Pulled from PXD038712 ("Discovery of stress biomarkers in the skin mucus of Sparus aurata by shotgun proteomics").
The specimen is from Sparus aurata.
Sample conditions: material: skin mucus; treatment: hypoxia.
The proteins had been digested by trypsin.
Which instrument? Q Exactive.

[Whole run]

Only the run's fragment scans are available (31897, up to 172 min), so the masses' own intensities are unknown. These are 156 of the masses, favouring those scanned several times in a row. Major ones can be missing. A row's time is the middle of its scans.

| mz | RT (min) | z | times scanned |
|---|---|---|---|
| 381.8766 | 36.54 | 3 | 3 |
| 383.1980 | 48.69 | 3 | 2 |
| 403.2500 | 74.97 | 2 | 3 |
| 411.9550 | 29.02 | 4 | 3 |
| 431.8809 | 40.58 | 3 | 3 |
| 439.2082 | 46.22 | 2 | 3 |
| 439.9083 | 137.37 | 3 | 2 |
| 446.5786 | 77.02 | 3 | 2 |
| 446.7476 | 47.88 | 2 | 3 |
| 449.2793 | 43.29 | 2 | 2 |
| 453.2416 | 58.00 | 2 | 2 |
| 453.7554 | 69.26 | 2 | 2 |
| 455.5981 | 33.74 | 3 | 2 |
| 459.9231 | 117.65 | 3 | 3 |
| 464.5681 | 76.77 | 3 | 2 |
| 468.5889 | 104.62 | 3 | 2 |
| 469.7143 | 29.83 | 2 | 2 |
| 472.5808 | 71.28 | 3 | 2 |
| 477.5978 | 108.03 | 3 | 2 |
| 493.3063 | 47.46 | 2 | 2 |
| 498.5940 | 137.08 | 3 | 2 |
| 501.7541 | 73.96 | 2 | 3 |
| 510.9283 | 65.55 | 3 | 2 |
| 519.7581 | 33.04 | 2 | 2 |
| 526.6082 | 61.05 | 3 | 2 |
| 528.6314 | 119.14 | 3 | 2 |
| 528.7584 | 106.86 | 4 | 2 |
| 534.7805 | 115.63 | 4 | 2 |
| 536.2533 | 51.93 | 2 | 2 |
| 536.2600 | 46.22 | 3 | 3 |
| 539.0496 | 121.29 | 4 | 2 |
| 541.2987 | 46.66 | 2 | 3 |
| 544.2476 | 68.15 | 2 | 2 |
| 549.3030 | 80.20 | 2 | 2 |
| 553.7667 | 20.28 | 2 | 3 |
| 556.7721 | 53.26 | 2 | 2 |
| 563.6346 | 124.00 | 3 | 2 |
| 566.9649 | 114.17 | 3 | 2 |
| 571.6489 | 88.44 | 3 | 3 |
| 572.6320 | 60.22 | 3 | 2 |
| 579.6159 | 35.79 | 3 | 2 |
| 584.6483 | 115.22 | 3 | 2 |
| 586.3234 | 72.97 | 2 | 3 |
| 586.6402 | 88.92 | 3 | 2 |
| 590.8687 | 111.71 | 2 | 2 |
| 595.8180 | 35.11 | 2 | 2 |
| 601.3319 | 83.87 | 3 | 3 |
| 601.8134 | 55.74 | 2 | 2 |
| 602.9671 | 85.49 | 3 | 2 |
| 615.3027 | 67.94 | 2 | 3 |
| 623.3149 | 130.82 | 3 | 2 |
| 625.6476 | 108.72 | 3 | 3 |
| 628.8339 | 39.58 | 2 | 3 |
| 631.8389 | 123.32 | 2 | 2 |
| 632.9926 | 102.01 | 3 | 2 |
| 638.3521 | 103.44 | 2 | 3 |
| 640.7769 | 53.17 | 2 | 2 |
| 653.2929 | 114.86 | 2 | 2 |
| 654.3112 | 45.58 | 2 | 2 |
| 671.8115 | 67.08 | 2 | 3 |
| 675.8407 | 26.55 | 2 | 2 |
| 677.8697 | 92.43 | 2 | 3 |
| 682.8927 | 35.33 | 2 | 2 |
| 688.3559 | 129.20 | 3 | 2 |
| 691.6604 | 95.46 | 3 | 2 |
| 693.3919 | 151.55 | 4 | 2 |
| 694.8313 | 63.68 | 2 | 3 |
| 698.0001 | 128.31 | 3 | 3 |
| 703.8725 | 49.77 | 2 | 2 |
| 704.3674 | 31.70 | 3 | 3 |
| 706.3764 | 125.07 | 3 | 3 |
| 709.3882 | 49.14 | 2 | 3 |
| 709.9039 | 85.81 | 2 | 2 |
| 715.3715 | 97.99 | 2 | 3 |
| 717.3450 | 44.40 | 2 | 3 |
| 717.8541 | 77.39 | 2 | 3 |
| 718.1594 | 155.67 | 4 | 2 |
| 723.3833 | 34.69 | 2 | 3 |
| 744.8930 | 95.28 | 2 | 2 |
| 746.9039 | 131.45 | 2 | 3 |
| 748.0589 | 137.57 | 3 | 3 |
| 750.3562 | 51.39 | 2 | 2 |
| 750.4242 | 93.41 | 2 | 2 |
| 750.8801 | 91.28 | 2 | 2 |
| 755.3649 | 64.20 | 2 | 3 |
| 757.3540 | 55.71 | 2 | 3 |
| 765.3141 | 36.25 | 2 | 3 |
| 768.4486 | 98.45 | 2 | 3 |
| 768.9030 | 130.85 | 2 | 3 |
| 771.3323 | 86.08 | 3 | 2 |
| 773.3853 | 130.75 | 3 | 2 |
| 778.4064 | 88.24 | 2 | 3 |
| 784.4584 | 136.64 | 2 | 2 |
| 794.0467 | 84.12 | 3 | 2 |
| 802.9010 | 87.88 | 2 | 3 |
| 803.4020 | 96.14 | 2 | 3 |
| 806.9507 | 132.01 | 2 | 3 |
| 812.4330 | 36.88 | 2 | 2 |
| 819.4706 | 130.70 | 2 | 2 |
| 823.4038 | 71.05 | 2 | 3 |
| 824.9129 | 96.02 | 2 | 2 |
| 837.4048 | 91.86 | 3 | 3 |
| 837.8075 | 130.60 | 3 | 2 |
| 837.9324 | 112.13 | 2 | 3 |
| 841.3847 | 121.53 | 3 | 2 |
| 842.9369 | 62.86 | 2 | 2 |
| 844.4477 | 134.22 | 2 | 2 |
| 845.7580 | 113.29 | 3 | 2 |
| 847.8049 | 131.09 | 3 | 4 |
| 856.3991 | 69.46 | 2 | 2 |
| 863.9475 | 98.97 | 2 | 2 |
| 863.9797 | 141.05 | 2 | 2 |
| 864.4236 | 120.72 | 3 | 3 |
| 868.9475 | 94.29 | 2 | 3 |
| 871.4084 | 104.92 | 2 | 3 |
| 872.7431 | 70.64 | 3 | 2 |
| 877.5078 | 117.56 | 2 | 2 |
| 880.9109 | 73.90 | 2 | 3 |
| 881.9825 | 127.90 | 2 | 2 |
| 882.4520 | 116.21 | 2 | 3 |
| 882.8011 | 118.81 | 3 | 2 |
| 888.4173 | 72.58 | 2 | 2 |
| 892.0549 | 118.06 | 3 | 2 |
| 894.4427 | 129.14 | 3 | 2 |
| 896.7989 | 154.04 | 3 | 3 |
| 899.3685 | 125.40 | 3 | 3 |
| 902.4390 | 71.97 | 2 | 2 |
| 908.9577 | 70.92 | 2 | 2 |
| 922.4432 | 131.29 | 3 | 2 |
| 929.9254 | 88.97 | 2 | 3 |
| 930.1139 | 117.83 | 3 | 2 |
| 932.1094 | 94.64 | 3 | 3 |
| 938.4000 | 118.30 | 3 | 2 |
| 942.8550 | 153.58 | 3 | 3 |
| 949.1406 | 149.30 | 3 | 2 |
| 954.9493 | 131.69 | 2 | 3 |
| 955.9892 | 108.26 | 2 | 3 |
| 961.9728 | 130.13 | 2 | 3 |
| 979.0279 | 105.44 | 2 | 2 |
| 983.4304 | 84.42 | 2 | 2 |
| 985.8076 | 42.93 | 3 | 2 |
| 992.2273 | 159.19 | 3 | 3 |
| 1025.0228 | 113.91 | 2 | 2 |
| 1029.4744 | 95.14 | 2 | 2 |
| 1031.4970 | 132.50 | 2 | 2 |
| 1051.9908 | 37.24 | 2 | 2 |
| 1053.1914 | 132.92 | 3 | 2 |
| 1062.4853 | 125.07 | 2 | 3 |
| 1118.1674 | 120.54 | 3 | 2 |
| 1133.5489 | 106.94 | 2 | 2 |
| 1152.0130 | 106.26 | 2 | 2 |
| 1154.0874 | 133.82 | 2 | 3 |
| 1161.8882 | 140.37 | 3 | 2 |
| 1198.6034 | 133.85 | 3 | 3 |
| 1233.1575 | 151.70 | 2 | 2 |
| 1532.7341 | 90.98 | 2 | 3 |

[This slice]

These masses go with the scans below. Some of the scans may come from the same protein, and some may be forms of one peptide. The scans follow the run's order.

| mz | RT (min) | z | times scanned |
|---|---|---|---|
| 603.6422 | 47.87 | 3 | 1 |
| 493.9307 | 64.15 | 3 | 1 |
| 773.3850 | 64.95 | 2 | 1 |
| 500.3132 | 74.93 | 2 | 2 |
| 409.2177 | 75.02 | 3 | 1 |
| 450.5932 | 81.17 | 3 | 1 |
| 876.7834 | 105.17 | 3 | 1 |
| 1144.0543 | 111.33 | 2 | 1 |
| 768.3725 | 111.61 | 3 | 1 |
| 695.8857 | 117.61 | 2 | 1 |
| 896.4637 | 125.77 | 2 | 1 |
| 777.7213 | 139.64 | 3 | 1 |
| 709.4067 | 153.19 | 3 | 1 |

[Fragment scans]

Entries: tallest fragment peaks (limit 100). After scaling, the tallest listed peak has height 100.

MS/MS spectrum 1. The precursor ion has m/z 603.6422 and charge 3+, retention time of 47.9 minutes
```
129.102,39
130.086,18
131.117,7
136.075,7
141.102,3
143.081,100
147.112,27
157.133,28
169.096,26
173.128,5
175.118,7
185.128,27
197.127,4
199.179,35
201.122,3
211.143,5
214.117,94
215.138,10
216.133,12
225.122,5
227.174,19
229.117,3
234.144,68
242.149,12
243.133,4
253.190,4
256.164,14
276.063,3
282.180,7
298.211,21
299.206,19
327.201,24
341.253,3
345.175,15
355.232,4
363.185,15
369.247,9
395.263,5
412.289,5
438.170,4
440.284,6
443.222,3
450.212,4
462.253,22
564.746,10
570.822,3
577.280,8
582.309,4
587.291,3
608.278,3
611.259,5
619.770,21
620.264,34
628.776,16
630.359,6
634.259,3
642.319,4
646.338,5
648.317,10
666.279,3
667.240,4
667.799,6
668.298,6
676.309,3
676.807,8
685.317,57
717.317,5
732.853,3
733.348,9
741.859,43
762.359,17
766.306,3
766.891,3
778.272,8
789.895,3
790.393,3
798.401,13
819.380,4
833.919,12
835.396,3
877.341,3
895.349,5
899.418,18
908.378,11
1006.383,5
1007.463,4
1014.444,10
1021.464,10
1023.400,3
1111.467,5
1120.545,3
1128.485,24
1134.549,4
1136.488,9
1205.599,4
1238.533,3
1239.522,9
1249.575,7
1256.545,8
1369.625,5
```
What each peak is:
y1-H2O: 129.102
y1-NH3: 130.086
b2: 143.081
y1: 147.112
internal AL-CO: 157.133
internal AL: 185.128
internal LL-CO: 199.179
internal VE-CO: 201.122
b3: 214.117
y2-H2O: 216.133
internal LL: 227.174
internal VE: 229.117
y2: 234.144
internal LQ: 242.149
internal AAL: 256.164
internal ALL: 298.211
a4: 299.206
b4: 327.201
y3-H2O: 345.175
internal LLQ: 355.232
y3: 363.185
internal AALL: 369.247
a5: 412.289
internal DHNA: 438.170
b5: 440.284
y8 2+: 450.212
y4: 462.253
y10 2+: 564.746
y5: 577.280
y11-H2O 2+: 619.770
y11-NH3 2+: 620.264
y11 2+: 628.776
y6: 648.317
y12-H2O 2+: 676.309
y12-NH3 2+: 676.807
y12 2+: 685.317
y13-H2O 2+: 732.853
y13-NH3 2+: 733.348
y13 2+: 741.859
y7: 762.359
y14-NH3 2+: 789.895
y14-NH3 2+ isotope: 790.393
y14 2+: 798.401
y15 2+: 833.919
y8: 899.418
y9: 1014.444
y10-NH3: 1111.467
y10: 1128.485
y11-H2O: 1238.533
y11-NH3: 1239.522
y11: 1256.545
y12: 1369.625
What it could be:
#1 AAALLLQNDHNADVESK: high, 99%

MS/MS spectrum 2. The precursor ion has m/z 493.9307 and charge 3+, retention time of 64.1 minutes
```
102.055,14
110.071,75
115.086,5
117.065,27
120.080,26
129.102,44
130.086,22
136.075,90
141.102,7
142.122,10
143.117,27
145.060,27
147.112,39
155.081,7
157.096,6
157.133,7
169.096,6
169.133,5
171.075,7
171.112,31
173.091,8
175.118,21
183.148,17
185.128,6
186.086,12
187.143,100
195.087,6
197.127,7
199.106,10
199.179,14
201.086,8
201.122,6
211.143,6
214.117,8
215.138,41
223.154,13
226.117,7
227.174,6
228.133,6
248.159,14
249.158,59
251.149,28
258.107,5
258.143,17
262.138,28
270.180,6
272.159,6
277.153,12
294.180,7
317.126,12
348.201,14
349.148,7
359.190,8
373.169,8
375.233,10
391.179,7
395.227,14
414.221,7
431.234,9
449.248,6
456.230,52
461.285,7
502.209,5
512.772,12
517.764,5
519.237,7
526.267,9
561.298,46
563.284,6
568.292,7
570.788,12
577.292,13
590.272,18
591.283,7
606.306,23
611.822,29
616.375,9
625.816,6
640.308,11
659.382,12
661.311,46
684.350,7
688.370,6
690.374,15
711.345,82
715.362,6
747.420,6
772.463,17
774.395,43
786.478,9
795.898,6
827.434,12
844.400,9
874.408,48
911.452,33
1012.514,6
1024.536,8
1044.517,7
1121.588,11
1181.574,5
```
What each peak is:
E immonium: 102.055
H immonium: 110.071
a2: 117.065
y1-H2O: 129.102
y1-NH3: 130.086
b2: 145.060
y1: 147.112
b3: 258.143
y2: 262.138
internal GLT: 272.159
internal PLH: 348.201
b4: 359.190
y3-H2O: 373.169
y3: 391.179
internal TPLH: 449.248
y8 2+: 456.230
internal PLHL: 461.285
y4-NH3: 502.209
y9 2+: 512.772
y4: 519.237
y10 2+: 561.298
y5: 590.272
y11 2+: 611.822
y6: 661.311
b7-H2O: 688.370
y7: 774.395
y8: 911.452
y9: 1024.536
y10: 1121.588
What it could be:
#1 SGLTPLHLAAQEDK: high, 99%

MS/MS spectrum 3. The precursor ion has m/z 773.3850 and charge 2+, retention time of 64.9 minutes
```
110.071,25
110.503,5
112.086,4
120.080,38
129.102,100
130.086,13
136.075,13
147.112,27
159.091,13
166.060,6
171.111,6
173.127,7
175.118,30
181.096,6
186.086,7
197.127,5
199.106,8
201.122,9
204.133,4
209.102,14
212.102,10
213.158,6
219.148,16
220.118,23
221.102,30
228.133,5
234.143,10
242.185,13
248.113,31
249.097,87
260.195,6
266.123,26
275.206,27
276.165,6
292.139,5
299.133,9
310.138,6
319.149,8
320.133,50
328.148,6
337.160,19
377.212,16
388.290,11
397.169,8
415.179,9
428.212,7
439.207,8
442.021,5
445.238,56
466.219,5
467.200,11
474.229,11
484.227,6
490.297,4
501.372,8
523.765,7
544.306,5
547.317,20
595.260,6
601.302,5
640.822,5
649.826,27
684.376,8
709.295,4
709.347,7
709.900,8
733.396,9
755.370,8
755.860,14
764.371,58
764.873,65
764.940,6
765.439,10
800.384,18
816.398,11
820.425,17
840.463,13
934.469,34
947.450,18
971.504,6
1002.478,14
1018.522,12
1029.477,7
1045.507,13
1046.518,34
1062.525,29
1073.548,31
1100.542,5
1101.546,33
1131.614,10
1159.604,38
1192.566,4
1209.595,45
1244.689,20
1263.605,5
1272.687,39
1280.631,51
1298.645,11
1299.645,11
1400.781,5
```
What each peak is:
H immonium: 110.071
R-NH3 immonium: 112.086
F immonium: 120.080
W immonium: 159.091
internal GI: 171.111
y1: 175.118
internal HA: 209.102
b2-H2O: 248.113
b2-NH3: 249.097
b2: 266.123
y2: 276.165
b3-H2O: 319.149
b3-NH3: 320.133
b3: 337.160
y3: 377.212
b4-H2O: 466.219
b4-NH3: 467.200
b4: 484.227
y4: 490.297
y5: 547.317
b5-NH3: 595.260
y11 2+: 640.822
b6-NH3: 709.295
y12 2+: 709.347
y6: 733.396
prec-H2O 2+: 764.371
prec-H2O 2+ isotope: 764.873
y7: 820.425
y8: 934.469
y9-NH3: 1045.507
y9: 1062.525
y10-NH3: 1192.566
y10: 1209.595
y11-NH3: 1263.605
y11: 1280.631
What it could be:
#1 QHAFQNSWGITTR: high, 99%
Probably mixed in: FVPTEMGVHSVSVR (2+), giving y6 684.376, y8 840.463, y9 971.504, y10 1100.542, y12 1298.645

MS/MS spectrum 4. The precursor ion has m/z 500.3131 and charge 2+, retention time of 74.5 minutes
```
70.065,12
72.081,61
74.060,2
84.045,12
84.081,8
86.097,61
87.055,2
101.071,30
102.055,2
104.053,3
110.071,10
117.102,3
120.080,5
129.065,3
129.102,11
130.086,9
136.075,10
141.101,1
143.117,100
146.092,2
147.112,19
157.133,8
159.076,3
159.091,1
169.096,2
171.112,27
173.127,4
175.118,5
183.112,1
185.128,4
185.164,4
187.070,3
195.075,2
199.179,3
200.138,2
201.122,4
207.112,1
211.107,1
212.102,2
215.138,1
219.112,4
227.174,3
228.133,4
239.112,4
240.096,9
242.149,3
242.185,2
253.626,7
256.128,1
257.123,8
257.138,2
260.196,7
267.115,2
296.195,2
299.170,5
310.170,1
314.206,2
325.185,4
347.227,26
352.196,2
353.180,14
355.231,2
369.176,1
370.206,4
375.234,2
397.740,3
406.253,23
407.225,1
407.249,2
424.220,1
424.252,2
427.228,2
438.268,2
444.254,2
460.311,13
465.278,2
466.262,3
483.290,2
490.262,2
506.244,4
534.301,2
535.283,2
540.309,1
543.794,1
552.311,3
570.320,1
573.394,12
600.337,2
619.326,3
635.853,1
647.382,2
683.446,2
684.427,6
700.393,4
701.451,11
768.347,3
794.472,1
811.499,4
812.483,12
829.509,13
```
What each peak is:
V immonium: 72.081
Q-NH3 immonium: 84.045
K-NH3 immonium: 84.081
L/I immonium: 86.097
Q immonium: 101.071
y1-H2O: 129.102
y1-NH3: 130.086
a2: 143.117
y1: 147.112
b2: 171.112
internal LS-CO: 173.127
internal LS-H2O: 183.112
internal LL-CO: 199.179
internal VQ-CO: 200.138
internal LS: 201.122
internal LL: 227.174
internal VQ: 228.133
internal QL: 242.149
y2-H2O: 242.185
internal QQ: 257.123
y2: 260.196
internal LLS-H2O: 296.195
b3: 299.170
internal LLS: 314.206
y3: 347.227
internal QLL: 355.231
internal QQL: 370.206
y7-H2O 2+: 406.253
b4: 427.228
y4: 460.311
internal QQLL: 483.290
b5: 540.309
y5: 573.394
y6-H2O: 683.446
y6-NH3: 684.427
y6: 701.451
y7-H2O: 811.499
y7-NH3: 812.483
y7: 829.509
What it could be:
#1 AVQQLLSLK: high, 99%

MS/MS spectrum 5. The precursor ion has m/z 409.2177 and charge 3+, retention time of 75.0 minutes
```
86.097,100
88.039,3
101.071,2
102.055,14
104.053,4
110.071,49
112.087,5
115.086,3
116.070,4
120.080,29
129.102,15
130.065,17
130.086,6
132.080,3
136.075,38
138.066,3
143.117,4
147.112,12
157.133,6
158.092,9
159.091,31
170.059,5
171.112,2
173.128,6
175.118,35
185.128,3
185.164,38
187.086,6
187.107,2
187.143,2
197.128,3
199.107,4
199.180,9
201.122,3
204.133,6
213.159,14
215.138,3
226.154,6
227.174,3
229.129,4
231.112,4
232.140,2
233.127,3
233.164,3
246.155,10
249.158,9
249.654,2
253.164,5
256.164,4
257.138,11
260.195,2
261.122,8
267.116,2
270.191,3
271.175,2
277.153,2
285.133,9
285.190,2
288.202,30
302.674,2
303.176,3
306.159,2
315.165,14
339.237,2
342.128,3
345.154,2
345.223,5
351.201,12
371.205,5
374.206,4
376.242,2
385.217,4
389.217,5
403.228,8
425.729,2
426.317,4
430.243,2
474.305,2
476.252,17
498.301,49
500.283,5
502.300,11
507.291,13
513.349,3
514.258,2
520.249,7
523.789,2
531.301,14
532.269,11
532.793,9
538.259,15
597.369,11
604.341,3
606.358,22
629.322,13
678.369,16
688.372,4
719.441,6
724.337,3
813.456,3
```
What each peak is:
L/I immonium: 86.097
E immonium: 102.055
R-NH3 immonium: 112.087
Y immonium: 136.075
y1-NH3: 158.092
W immonium: 159.091
y1: 175.118
b2: 226.154
y2-NH3: 229.129
y2: 246.155
y4-NH3 2+: 261.122
b3-H2O: 371.205
internal PYI: 374.206
b3: 389.217
a4: 474.305
b4: 502.300
y4-H2O: 520.249
y4: 538.259
b5: 688.372
y5: 724.337
What it could be:
#1 KPYIWEYAR: high, 99%

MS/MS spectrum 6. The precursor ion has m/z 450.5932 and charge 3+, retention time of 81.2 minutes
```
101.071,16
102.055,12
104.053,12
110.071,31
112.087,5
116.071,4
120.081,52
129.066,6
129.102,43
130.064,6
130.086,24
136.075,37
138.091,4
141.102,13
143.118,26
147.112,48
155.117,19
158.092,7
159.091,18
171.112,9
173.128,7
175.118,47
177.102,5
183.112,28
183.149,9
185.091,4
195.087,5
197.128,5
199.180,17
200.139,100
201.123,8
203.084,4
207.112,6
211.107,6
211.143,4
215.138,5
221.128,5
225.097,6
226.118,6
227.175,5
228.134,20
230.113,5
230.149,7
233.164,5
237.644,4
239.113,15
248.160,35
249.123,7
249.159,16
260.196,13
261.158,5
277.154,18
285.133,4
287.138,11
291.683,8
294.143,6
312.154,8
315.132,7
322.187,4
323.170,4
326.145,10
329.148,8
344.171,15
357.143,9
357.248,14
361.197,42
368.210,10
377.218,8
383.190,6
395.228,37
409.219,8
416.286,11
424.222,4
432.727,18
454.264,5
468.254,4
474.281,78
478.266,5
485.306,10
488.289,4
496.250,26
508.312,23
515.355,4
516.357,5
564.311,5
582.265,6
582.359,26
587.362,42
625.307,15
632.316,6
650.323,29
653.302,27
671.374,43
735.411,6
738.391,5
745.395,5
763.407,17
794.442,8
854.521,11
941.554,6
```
What each peak is:
H immonium: 110.071
R-NH3 immonium: 112.087
a2: 143.118
y1-NH3: 158.092
W immonium: 159.091
b2: 171.112
y1: 175.118
y3 2+: 237.644
internal THS: 326.145
y2-NH3: 344.171
y2: 361.197
b4: 409.219
a5: 468.254
y3: 474.281
b5: 496.250
y4: 587.362
b7-H2O: 632.316
b7: 650.323
a8: 735.411
b8-H2O: 745.395
b8: 763.407
y7: 854.521
y8: 941.554
What it could be:
#1 AVTHSPGIIIWR: high, 99%

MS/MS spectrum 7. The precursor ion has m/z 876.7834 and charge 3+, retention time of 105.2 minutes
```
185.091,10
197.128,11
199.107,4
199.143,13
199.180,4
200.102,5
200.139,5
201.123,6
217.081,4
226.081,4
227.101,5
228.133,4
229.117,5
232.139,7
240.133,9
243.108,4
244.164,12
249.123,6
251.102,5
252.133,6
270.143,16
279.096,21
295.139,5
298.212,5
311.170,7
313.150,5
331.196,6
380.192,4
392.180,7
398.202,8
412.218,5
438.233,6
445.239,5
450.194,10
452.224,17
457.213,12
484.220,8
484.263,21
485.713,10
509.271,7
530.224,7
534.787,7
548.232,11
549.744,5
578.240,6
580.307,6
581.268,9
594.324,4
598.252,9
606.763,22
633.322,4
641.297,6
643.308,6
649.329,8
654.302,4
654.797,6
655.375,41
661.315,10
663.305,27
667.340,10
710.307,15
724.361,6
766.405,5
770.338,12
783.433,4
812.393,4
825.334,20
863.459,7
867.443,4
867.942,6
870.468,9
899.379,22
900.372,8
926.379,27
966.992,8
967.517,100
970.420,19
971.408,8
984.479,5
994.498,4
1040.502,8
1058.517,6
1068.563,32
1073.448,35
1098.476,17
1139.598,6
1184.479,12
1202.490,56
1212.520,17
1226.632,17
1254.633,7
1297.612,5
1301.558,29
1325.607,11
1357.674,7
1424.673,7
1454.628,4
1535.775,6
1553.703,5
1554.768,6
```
What each peak is: nothing assigned
What it could be: no reliable match
Part of the spectrum fits: ARDNPSEEAQNLVEFTDEEGYGR (3+), giving y2 232.139, y4 452.224, b4 457.213, y5 581.268, b6 641.297, y6 710.307, b7 770.338, y7 825.334, b8 899.379, y8 926.379, b9 970.420, y9 1073.448, b10 1098.476, y10 1202.490, b11 1212.520, y11 1301.558, b12 1325.607, b13 1424.673

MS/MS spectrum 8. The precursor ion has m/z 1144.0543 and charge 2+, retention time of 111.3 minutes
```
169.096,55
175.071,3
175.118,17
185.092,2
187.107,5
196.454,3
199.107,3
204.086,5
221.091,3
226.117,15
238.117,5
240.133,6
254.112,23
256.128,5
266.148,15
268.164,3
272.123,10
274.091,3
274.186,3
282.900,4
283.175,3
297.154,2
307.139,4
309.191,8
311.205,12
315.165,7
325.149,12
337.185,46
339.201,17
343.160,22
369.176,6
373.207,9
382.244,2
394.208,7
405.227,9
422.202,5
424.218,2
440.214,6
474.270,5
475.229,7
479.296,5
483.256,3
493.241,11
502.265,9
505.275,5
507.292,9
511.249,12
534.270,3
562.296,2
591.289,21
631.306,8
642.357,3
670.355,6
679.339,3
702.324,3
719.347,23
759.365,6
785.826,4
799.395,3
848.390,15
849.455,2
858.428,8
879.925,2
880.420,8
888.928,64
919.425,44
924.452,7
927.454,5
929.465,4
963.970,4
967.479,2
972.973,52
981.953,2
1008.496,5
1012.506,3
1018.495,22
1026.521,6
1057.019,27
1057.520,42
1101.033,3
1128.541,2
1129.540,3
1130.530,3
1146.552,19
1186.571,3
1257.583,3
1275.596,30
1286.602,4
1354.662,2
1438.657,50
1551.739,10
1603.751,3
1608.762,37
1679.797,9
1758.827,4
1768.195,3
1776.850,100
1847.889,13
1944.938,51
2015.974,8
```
What each peak is:
internal PA: 169.096
b2: 175.071
y1: 175.118
internal SP: 185.092
internal PAG: 226.117
internal SPA-H2O: 238.117
internal APA: 240.133
b3-H2O: 254.112
internal SPA: 256.128
internal PAP: 266.148
b3: 272.123
y2: 274.186
internal APAG: 297.154
a4: 315.165
b4-H2O: 325.149
internal PAPA: 337.185
internal PAGL: 339.201
b4: 343.160
internal PAPAG: 394.208
y3: 405.227
b5-H2O: 422.202
b5: 440.214
a6: 483.256
b6-H2O: 493.241
internal PAGLY: 502.265
internal PAPAPA: 505.275
internal PAPAGL: 507.292
b6: 511.249
y4: 534.270
y5: 591.289
internal PAGLYE: 631.306
b8: 679.339
y6-NH3: 702.324
y6: 719.347
y7: 848.390
y16-H2O 2+: 879.925
y16-NH3 2+: 880.420
y16 2+: 888.928
y8: 919.425
y17 2+: 924.452
y18-H2O 2+: 963.970
y18 2+: 972.973
y19 2+: 1008.496
b11: 1012.506
y9: 1018.495
y20 2+: 1057.019
y20 2+ isotope: 1057.520
y10-H2O: 1128.541
y10-H2O isotope: 1129.540
y10: 1146.552
y11-H2O: 1257.583
y11: 1275.596
y12: 1438.657
y13: 1551.739
y14: 1608.762
y15: 1679.797
y16-H2O: 1758.827
y16: 1776.850
y17: 1847.889
y18: 1944.938
y19: 2015.974
What it could be:
#1 SSPAPAPAGLYEQVAEQGEMVR: high, 99%

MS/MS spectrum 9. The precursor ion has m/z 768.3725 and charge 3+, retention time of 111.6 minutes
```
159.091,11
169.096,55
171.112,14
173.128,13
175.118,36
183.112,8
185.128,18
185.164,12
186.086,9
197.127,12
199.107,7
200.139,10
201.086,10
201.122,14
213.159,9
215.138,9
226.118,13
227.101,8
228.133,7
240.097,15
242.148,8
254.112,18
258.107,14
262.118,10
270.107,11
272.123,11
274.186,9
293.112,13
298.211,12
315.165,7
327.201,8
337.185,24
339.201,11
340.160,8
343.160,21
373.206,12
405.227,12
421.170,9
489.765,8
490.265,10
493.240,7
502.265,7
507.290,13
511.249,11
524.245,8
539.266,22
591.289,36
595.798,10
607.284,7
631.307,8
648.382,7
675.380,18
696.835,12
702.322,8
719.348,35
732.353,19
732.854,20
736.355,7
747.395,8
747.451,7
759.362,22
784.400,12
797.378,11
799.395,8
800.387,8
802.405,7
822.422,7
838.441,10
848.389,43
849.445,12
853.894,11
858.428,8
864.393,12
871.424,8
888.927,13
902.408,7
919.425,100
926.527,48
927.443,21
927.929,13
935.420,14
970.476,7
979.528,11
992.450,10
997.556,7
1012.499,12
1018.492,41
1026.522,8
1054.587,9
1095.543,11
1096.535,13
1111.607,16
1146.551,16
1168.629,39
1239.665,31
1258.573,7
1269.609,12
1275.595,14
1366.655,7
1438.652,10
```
Relative to scan 8, this peptide measures about 16.00 Da heavier. Shared peaks include that scan's y5, y6, y7, y8, y9, y10, y11 and y12.
What each peak is:
y1: 175.118
internal AGL: 242.148
b3-H2O: 254.112
b3: 272.123
y2: 274.186
a4: 315.165
internal PAPA: 337.185
b4: 343.160
y3: 405.227
internal YEQ: 421.170
b6-H2O: 493.240
b6: 511.249
y5: 591.289
y6-NH3: 702.322
y6: 719.348
y7: 848.389
y8-NH3: 902.408
y8: 919.425
y9: 1018.492
y10: 1146.551
y11-NH3: 1258.573
y11: 1275.595
b14-H2O: 1366.655
y12: 1438.652
What it could be:
#1 SSPAPAP(ox)AGLYEQVAEQGEMVR: fairly high, 85%
#2 SSPAP(ox)APAGLYEQVAEQGEMVR: very low, 15%
The peaks do not settle the modification site.

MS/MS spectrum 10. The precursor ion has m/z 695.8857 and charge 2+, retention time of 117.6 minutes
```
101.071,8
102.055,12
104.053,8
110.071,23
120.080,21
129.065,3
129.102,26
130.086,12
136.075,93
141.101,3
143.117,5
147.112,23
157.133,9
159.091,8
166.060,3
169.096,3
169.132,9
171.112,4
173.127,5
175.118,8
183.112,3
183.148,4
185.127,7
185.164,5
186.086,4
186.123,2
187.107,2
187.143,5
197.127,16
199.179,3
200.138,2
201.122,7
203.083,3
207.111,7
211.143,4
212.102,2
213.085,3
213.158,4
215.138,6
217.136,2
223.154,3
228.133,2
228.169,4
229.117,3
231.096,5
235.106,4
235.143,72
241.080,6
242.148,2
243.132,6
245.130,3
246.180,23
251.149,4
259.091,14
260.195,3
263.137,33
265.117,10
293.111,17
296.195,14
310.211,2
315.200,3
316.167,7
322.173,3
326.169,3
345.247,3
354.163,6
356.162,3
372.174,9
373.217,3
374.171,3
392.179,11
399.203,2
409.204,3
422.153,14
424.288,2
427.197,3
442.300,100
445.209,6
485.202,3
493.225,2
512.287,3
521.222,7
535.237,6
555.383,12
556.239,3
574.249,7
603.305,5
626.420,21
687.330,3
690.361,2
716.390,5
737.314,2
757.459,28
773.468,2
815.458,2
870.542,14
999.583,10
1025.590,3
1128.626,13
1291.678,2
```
What each peak is:
E immonium: 102.055
M immonium: 104.053
y1-H2O: 129.102
y1-NH3: 130.086
Y immonium: 136.075
y1: 147.112
internal AI-CO: 157.133
internal PV-CO: 169.132
internal IP-CO: 183.148
internal AI: 185.127
internal PV: 197.127
internal MA: 203.083
internal IP: 211.143
internal EL-CO: 215.138
y2-H2O: 228.169
internal EE-CO: 231.096
a2: 235.143
internal EE-H2O: 241.080
internal EL: 243.132
b2-H2O: 245.130
y2: 246.180
internal EE: 259.091
b2: 263.137
internal YE-CO: 265.117
internal YE: 293.111
internal PVV: 296.195
internal IPV: 310.211
internal LMA: 316.167
y3: 345.247
internal EEL-H2O: 354.163
internal EEL: 372.174
b3-H2O: 374.171
b3: 392.179
internal YEE: 422.153
y4-H2O: 424.288
y4: 442.300
internal ELMA: 445.209
a4: 493.225
b4: 521.222
internal YEEL: 535.237
y5: 555.383
y6: 626.420
y7: 757.459
y8: 870.542
y9: 999.583
y10: 1128.626
y11: 1291.678
What it could be:
#1 VYEELMAIPVVK: high, 99%

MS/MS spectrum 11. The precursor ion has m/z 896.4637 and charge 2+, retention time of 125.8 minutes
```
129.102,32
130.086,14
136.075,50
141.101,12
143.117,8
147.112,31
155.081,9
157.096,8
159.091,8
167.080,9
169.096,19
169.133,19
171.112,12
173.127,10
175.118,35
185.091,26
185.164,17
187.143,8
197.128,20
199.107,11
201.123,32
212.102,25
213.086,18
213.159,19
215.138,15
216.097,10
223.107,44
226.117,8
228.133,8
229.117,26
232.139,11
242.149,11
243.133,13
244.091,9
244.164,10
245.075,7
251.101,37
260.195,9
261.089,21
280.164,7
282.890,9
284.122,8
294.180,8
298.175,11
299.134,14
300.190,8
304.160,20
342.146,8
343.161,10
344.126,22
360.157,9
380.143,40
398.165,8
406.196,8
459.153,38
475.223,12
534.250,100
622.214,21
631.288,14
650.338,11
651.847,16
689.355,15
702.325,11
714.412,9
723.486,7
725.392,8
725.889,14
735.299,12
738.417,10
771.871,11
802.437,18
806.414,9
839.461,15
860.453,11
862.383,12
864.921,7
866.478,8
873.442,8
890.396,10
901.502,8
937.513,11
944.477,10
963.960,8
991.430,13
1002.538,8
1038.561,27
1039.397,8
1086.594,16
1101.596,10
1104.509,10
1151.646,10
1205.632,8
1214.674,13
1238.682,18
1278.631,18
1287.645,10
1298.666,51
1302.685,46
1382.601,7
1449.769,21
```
What each peak is:
y1-H2O: 129.102
y1-NH3: 130.086
y1: 147.112
a2: 201.123
b2: 229.117
y2: 260.195
b3: 343.161
y13 2+: 725.392
y6: 738.417
y7: 866.478
y8: 937.513
y9: 1038.561
y10: 1151.646
y11: 1238.682
y13: 1449.769
What it could be:
#1 VENPNSLTAQSFMLLK: fairly high, 90%

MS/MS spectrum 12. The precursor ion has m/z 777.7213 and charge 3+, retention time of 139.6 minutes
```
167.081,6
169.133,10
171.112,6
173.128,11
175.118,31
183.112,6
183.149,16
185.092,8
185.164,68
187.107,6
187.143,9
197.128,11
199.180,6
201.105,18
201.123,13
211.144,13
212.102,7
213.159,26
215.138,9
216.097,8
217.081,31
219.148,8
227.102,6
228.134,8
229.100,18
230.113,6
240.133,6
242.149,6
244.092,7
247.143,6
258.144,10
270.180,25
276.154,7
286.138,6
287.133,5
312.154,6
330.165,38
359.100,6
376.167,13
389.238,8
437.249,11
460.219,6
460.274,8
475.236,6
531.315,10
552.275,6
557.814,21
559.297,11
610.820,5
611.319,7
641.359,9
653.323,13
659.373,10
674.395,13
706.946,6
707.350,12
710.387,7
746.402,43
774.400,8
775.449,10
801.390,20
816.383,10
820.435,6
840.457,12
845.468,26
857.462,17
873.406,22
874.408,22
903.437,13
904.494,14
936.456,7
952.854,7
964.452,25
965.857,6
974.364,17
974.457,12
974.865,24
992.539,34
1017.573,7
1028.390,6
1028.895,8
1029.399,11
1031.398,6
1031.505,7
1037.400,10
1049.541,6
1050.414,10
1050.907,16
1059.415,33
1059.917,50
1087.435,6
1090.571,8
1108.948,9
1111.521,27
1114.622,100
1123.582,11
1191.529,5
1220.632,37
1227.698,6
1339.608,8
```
What each peak is:
y2-H2O: 258.144
internal LGV: 270.180
y2: 276.154
internal GVE: 286.138
internal SQA: 287.133
internal FPM: 376.167
y3: 389.238
y4: 460.274
internal PMFV: 475.236
y5: 531.315
y11 2+: 610.820
y11 2+ isotope: 611.319
b6: 641.359
y6: 659.373
y7: 746.402
b7: 801.390
y8: 845.468
a8: 936.456
b8: 964.452
y9: 992.539
b9: 1111.521
y10: 1123.582
y11: 1220.632
b11: 1339.608
What it could be:
#1 KLGVENC(cam)YFPMFVSQAALEK: high, 99%

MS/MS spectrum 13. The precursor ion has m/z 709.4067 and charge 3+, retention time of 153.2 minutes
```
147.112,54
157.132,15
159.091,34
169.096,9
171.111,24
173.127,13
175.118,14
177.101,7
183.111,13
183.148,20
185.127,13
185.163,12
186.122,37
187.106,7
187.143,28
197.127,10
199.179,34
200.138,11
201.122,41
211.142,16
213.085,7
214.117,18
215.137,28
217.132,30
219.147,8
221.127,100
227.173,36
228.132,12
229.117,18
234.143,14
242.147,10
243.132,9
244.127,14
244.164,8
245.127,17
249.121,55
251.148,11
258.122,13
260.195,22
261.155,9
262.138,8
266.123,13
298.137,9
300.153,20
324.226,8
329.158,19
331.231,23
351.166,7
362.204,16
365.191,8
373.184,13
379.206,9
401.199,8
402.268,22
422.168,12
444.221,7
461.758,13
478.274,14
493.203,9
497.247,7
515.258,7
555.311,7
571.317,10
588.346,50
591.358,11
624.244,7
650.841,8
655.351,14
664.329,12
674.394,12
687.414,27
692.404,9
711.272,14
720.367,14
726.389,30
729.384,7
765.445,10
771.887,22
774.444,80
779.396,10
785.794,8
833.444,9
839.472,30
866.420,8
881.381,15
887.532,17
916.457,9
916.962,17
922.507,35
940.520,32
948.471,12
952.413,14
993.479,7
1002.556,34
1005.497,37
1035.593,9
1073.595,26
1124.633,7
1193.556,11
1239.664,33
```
What each peak is:
y1: 147.112
internal AI-CO: 157.132
W immonium: 159.091
internal SV-H2O: 169.096
internal LS-CO: 173.127
internal LS-H2O: 183.111
internal AI: 185.127
internal SV: 187.106
internal IT-CO: 187.143
internal IT-H2O: 197.127
internal LS: 201.122
internal IT: 215.137
a2: 221.127
internal DL: 229.117
b2: 249.121
internal WA: 258.122
y2: 260.195
internal FL: 261.155
internal GHA: 266.123
internal LAD: 300.153
internal WAA: 329.158
y3: 331.231
b3: 362.204
internal VGHA: 365.191
internal SVW: 373.184
internal GHAI: 379.206
internal TLAD: 401.199
y4: 402.268
internal SVWA: 444.221
b9-H2O 2+: 461.758
y5-NH3: 571.317
y5: 588.346
b6: 655.351
y6: 687.414
b7: 726.389
y7: 774.444
b8: 839.472
y8: 887.532
b9-H2O: 922.507
b9: 940.520
y9: 1002.556
b10-H2O: 1035.593
y10: 1073.595
b11: 1124.633
b12: 1239.664
What it could be:
#1 TFLVGHAITLADLSVWAALK: high, 99%

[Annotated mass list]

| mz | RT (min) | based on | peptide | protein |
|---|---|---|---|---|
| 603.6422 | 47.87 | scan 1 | AAALLLQNDHNADVESK | ANK3 |
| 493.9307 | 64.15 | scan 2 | SGLTPLHLAAQEDK | ANK3 |
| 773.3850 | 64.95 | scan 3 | QHAFQNSWGITTR | EPRS1 |
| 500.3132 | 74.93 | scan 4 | AVQQLLSLK | EPRS1 |
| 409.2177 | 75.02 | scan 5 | KPYIWEYAR | EPRS1 |
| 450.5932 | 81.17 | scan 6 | AVTHSPGIIIWR | AVIL |
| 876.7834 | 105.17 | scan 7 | unlabelled | - |
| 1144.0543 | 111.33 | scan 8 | SSPAPAPAGLYEQVAEQGEMVR | EPRS1 |
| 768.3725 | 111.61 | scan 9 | SSPAPAP(ox)AGLYEQVAEQGEMVR (site uncertain) | EPRS1 |
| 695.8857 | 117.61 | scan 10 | VYEELMAIPVVK | EPRS1 |
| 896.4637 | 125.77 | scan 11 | VENPNSLTAQSFMLLK | ANK3 |
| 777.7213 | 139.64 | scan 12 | KLGVENC(cam)YFPMFVSQAALEK | EPRS1 |
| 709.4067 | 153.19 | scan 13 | TFLVGHAITLADLSVWAALK | EPRS1 |

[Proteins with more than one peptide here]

- Scans 1, 2 and 11: 3 peptides of Ankyrin 3 (ANK3, A0A671XW42). These scans cover residues 127-143, 606-619 and 1386-1401 of its 1521 residues.
- Scans 3, 4, 5, 8, 9, 10, 12 and 13: 7 peptides of Bifunctional glutamate/proline--tRNA ligase (EPRS1, A0A671YUF6). These scans cover residues 109-128, 415-423, 789-797, 983-1004, 1233-1252, 1359-1370 and 1429-1441 of its 1675 residues.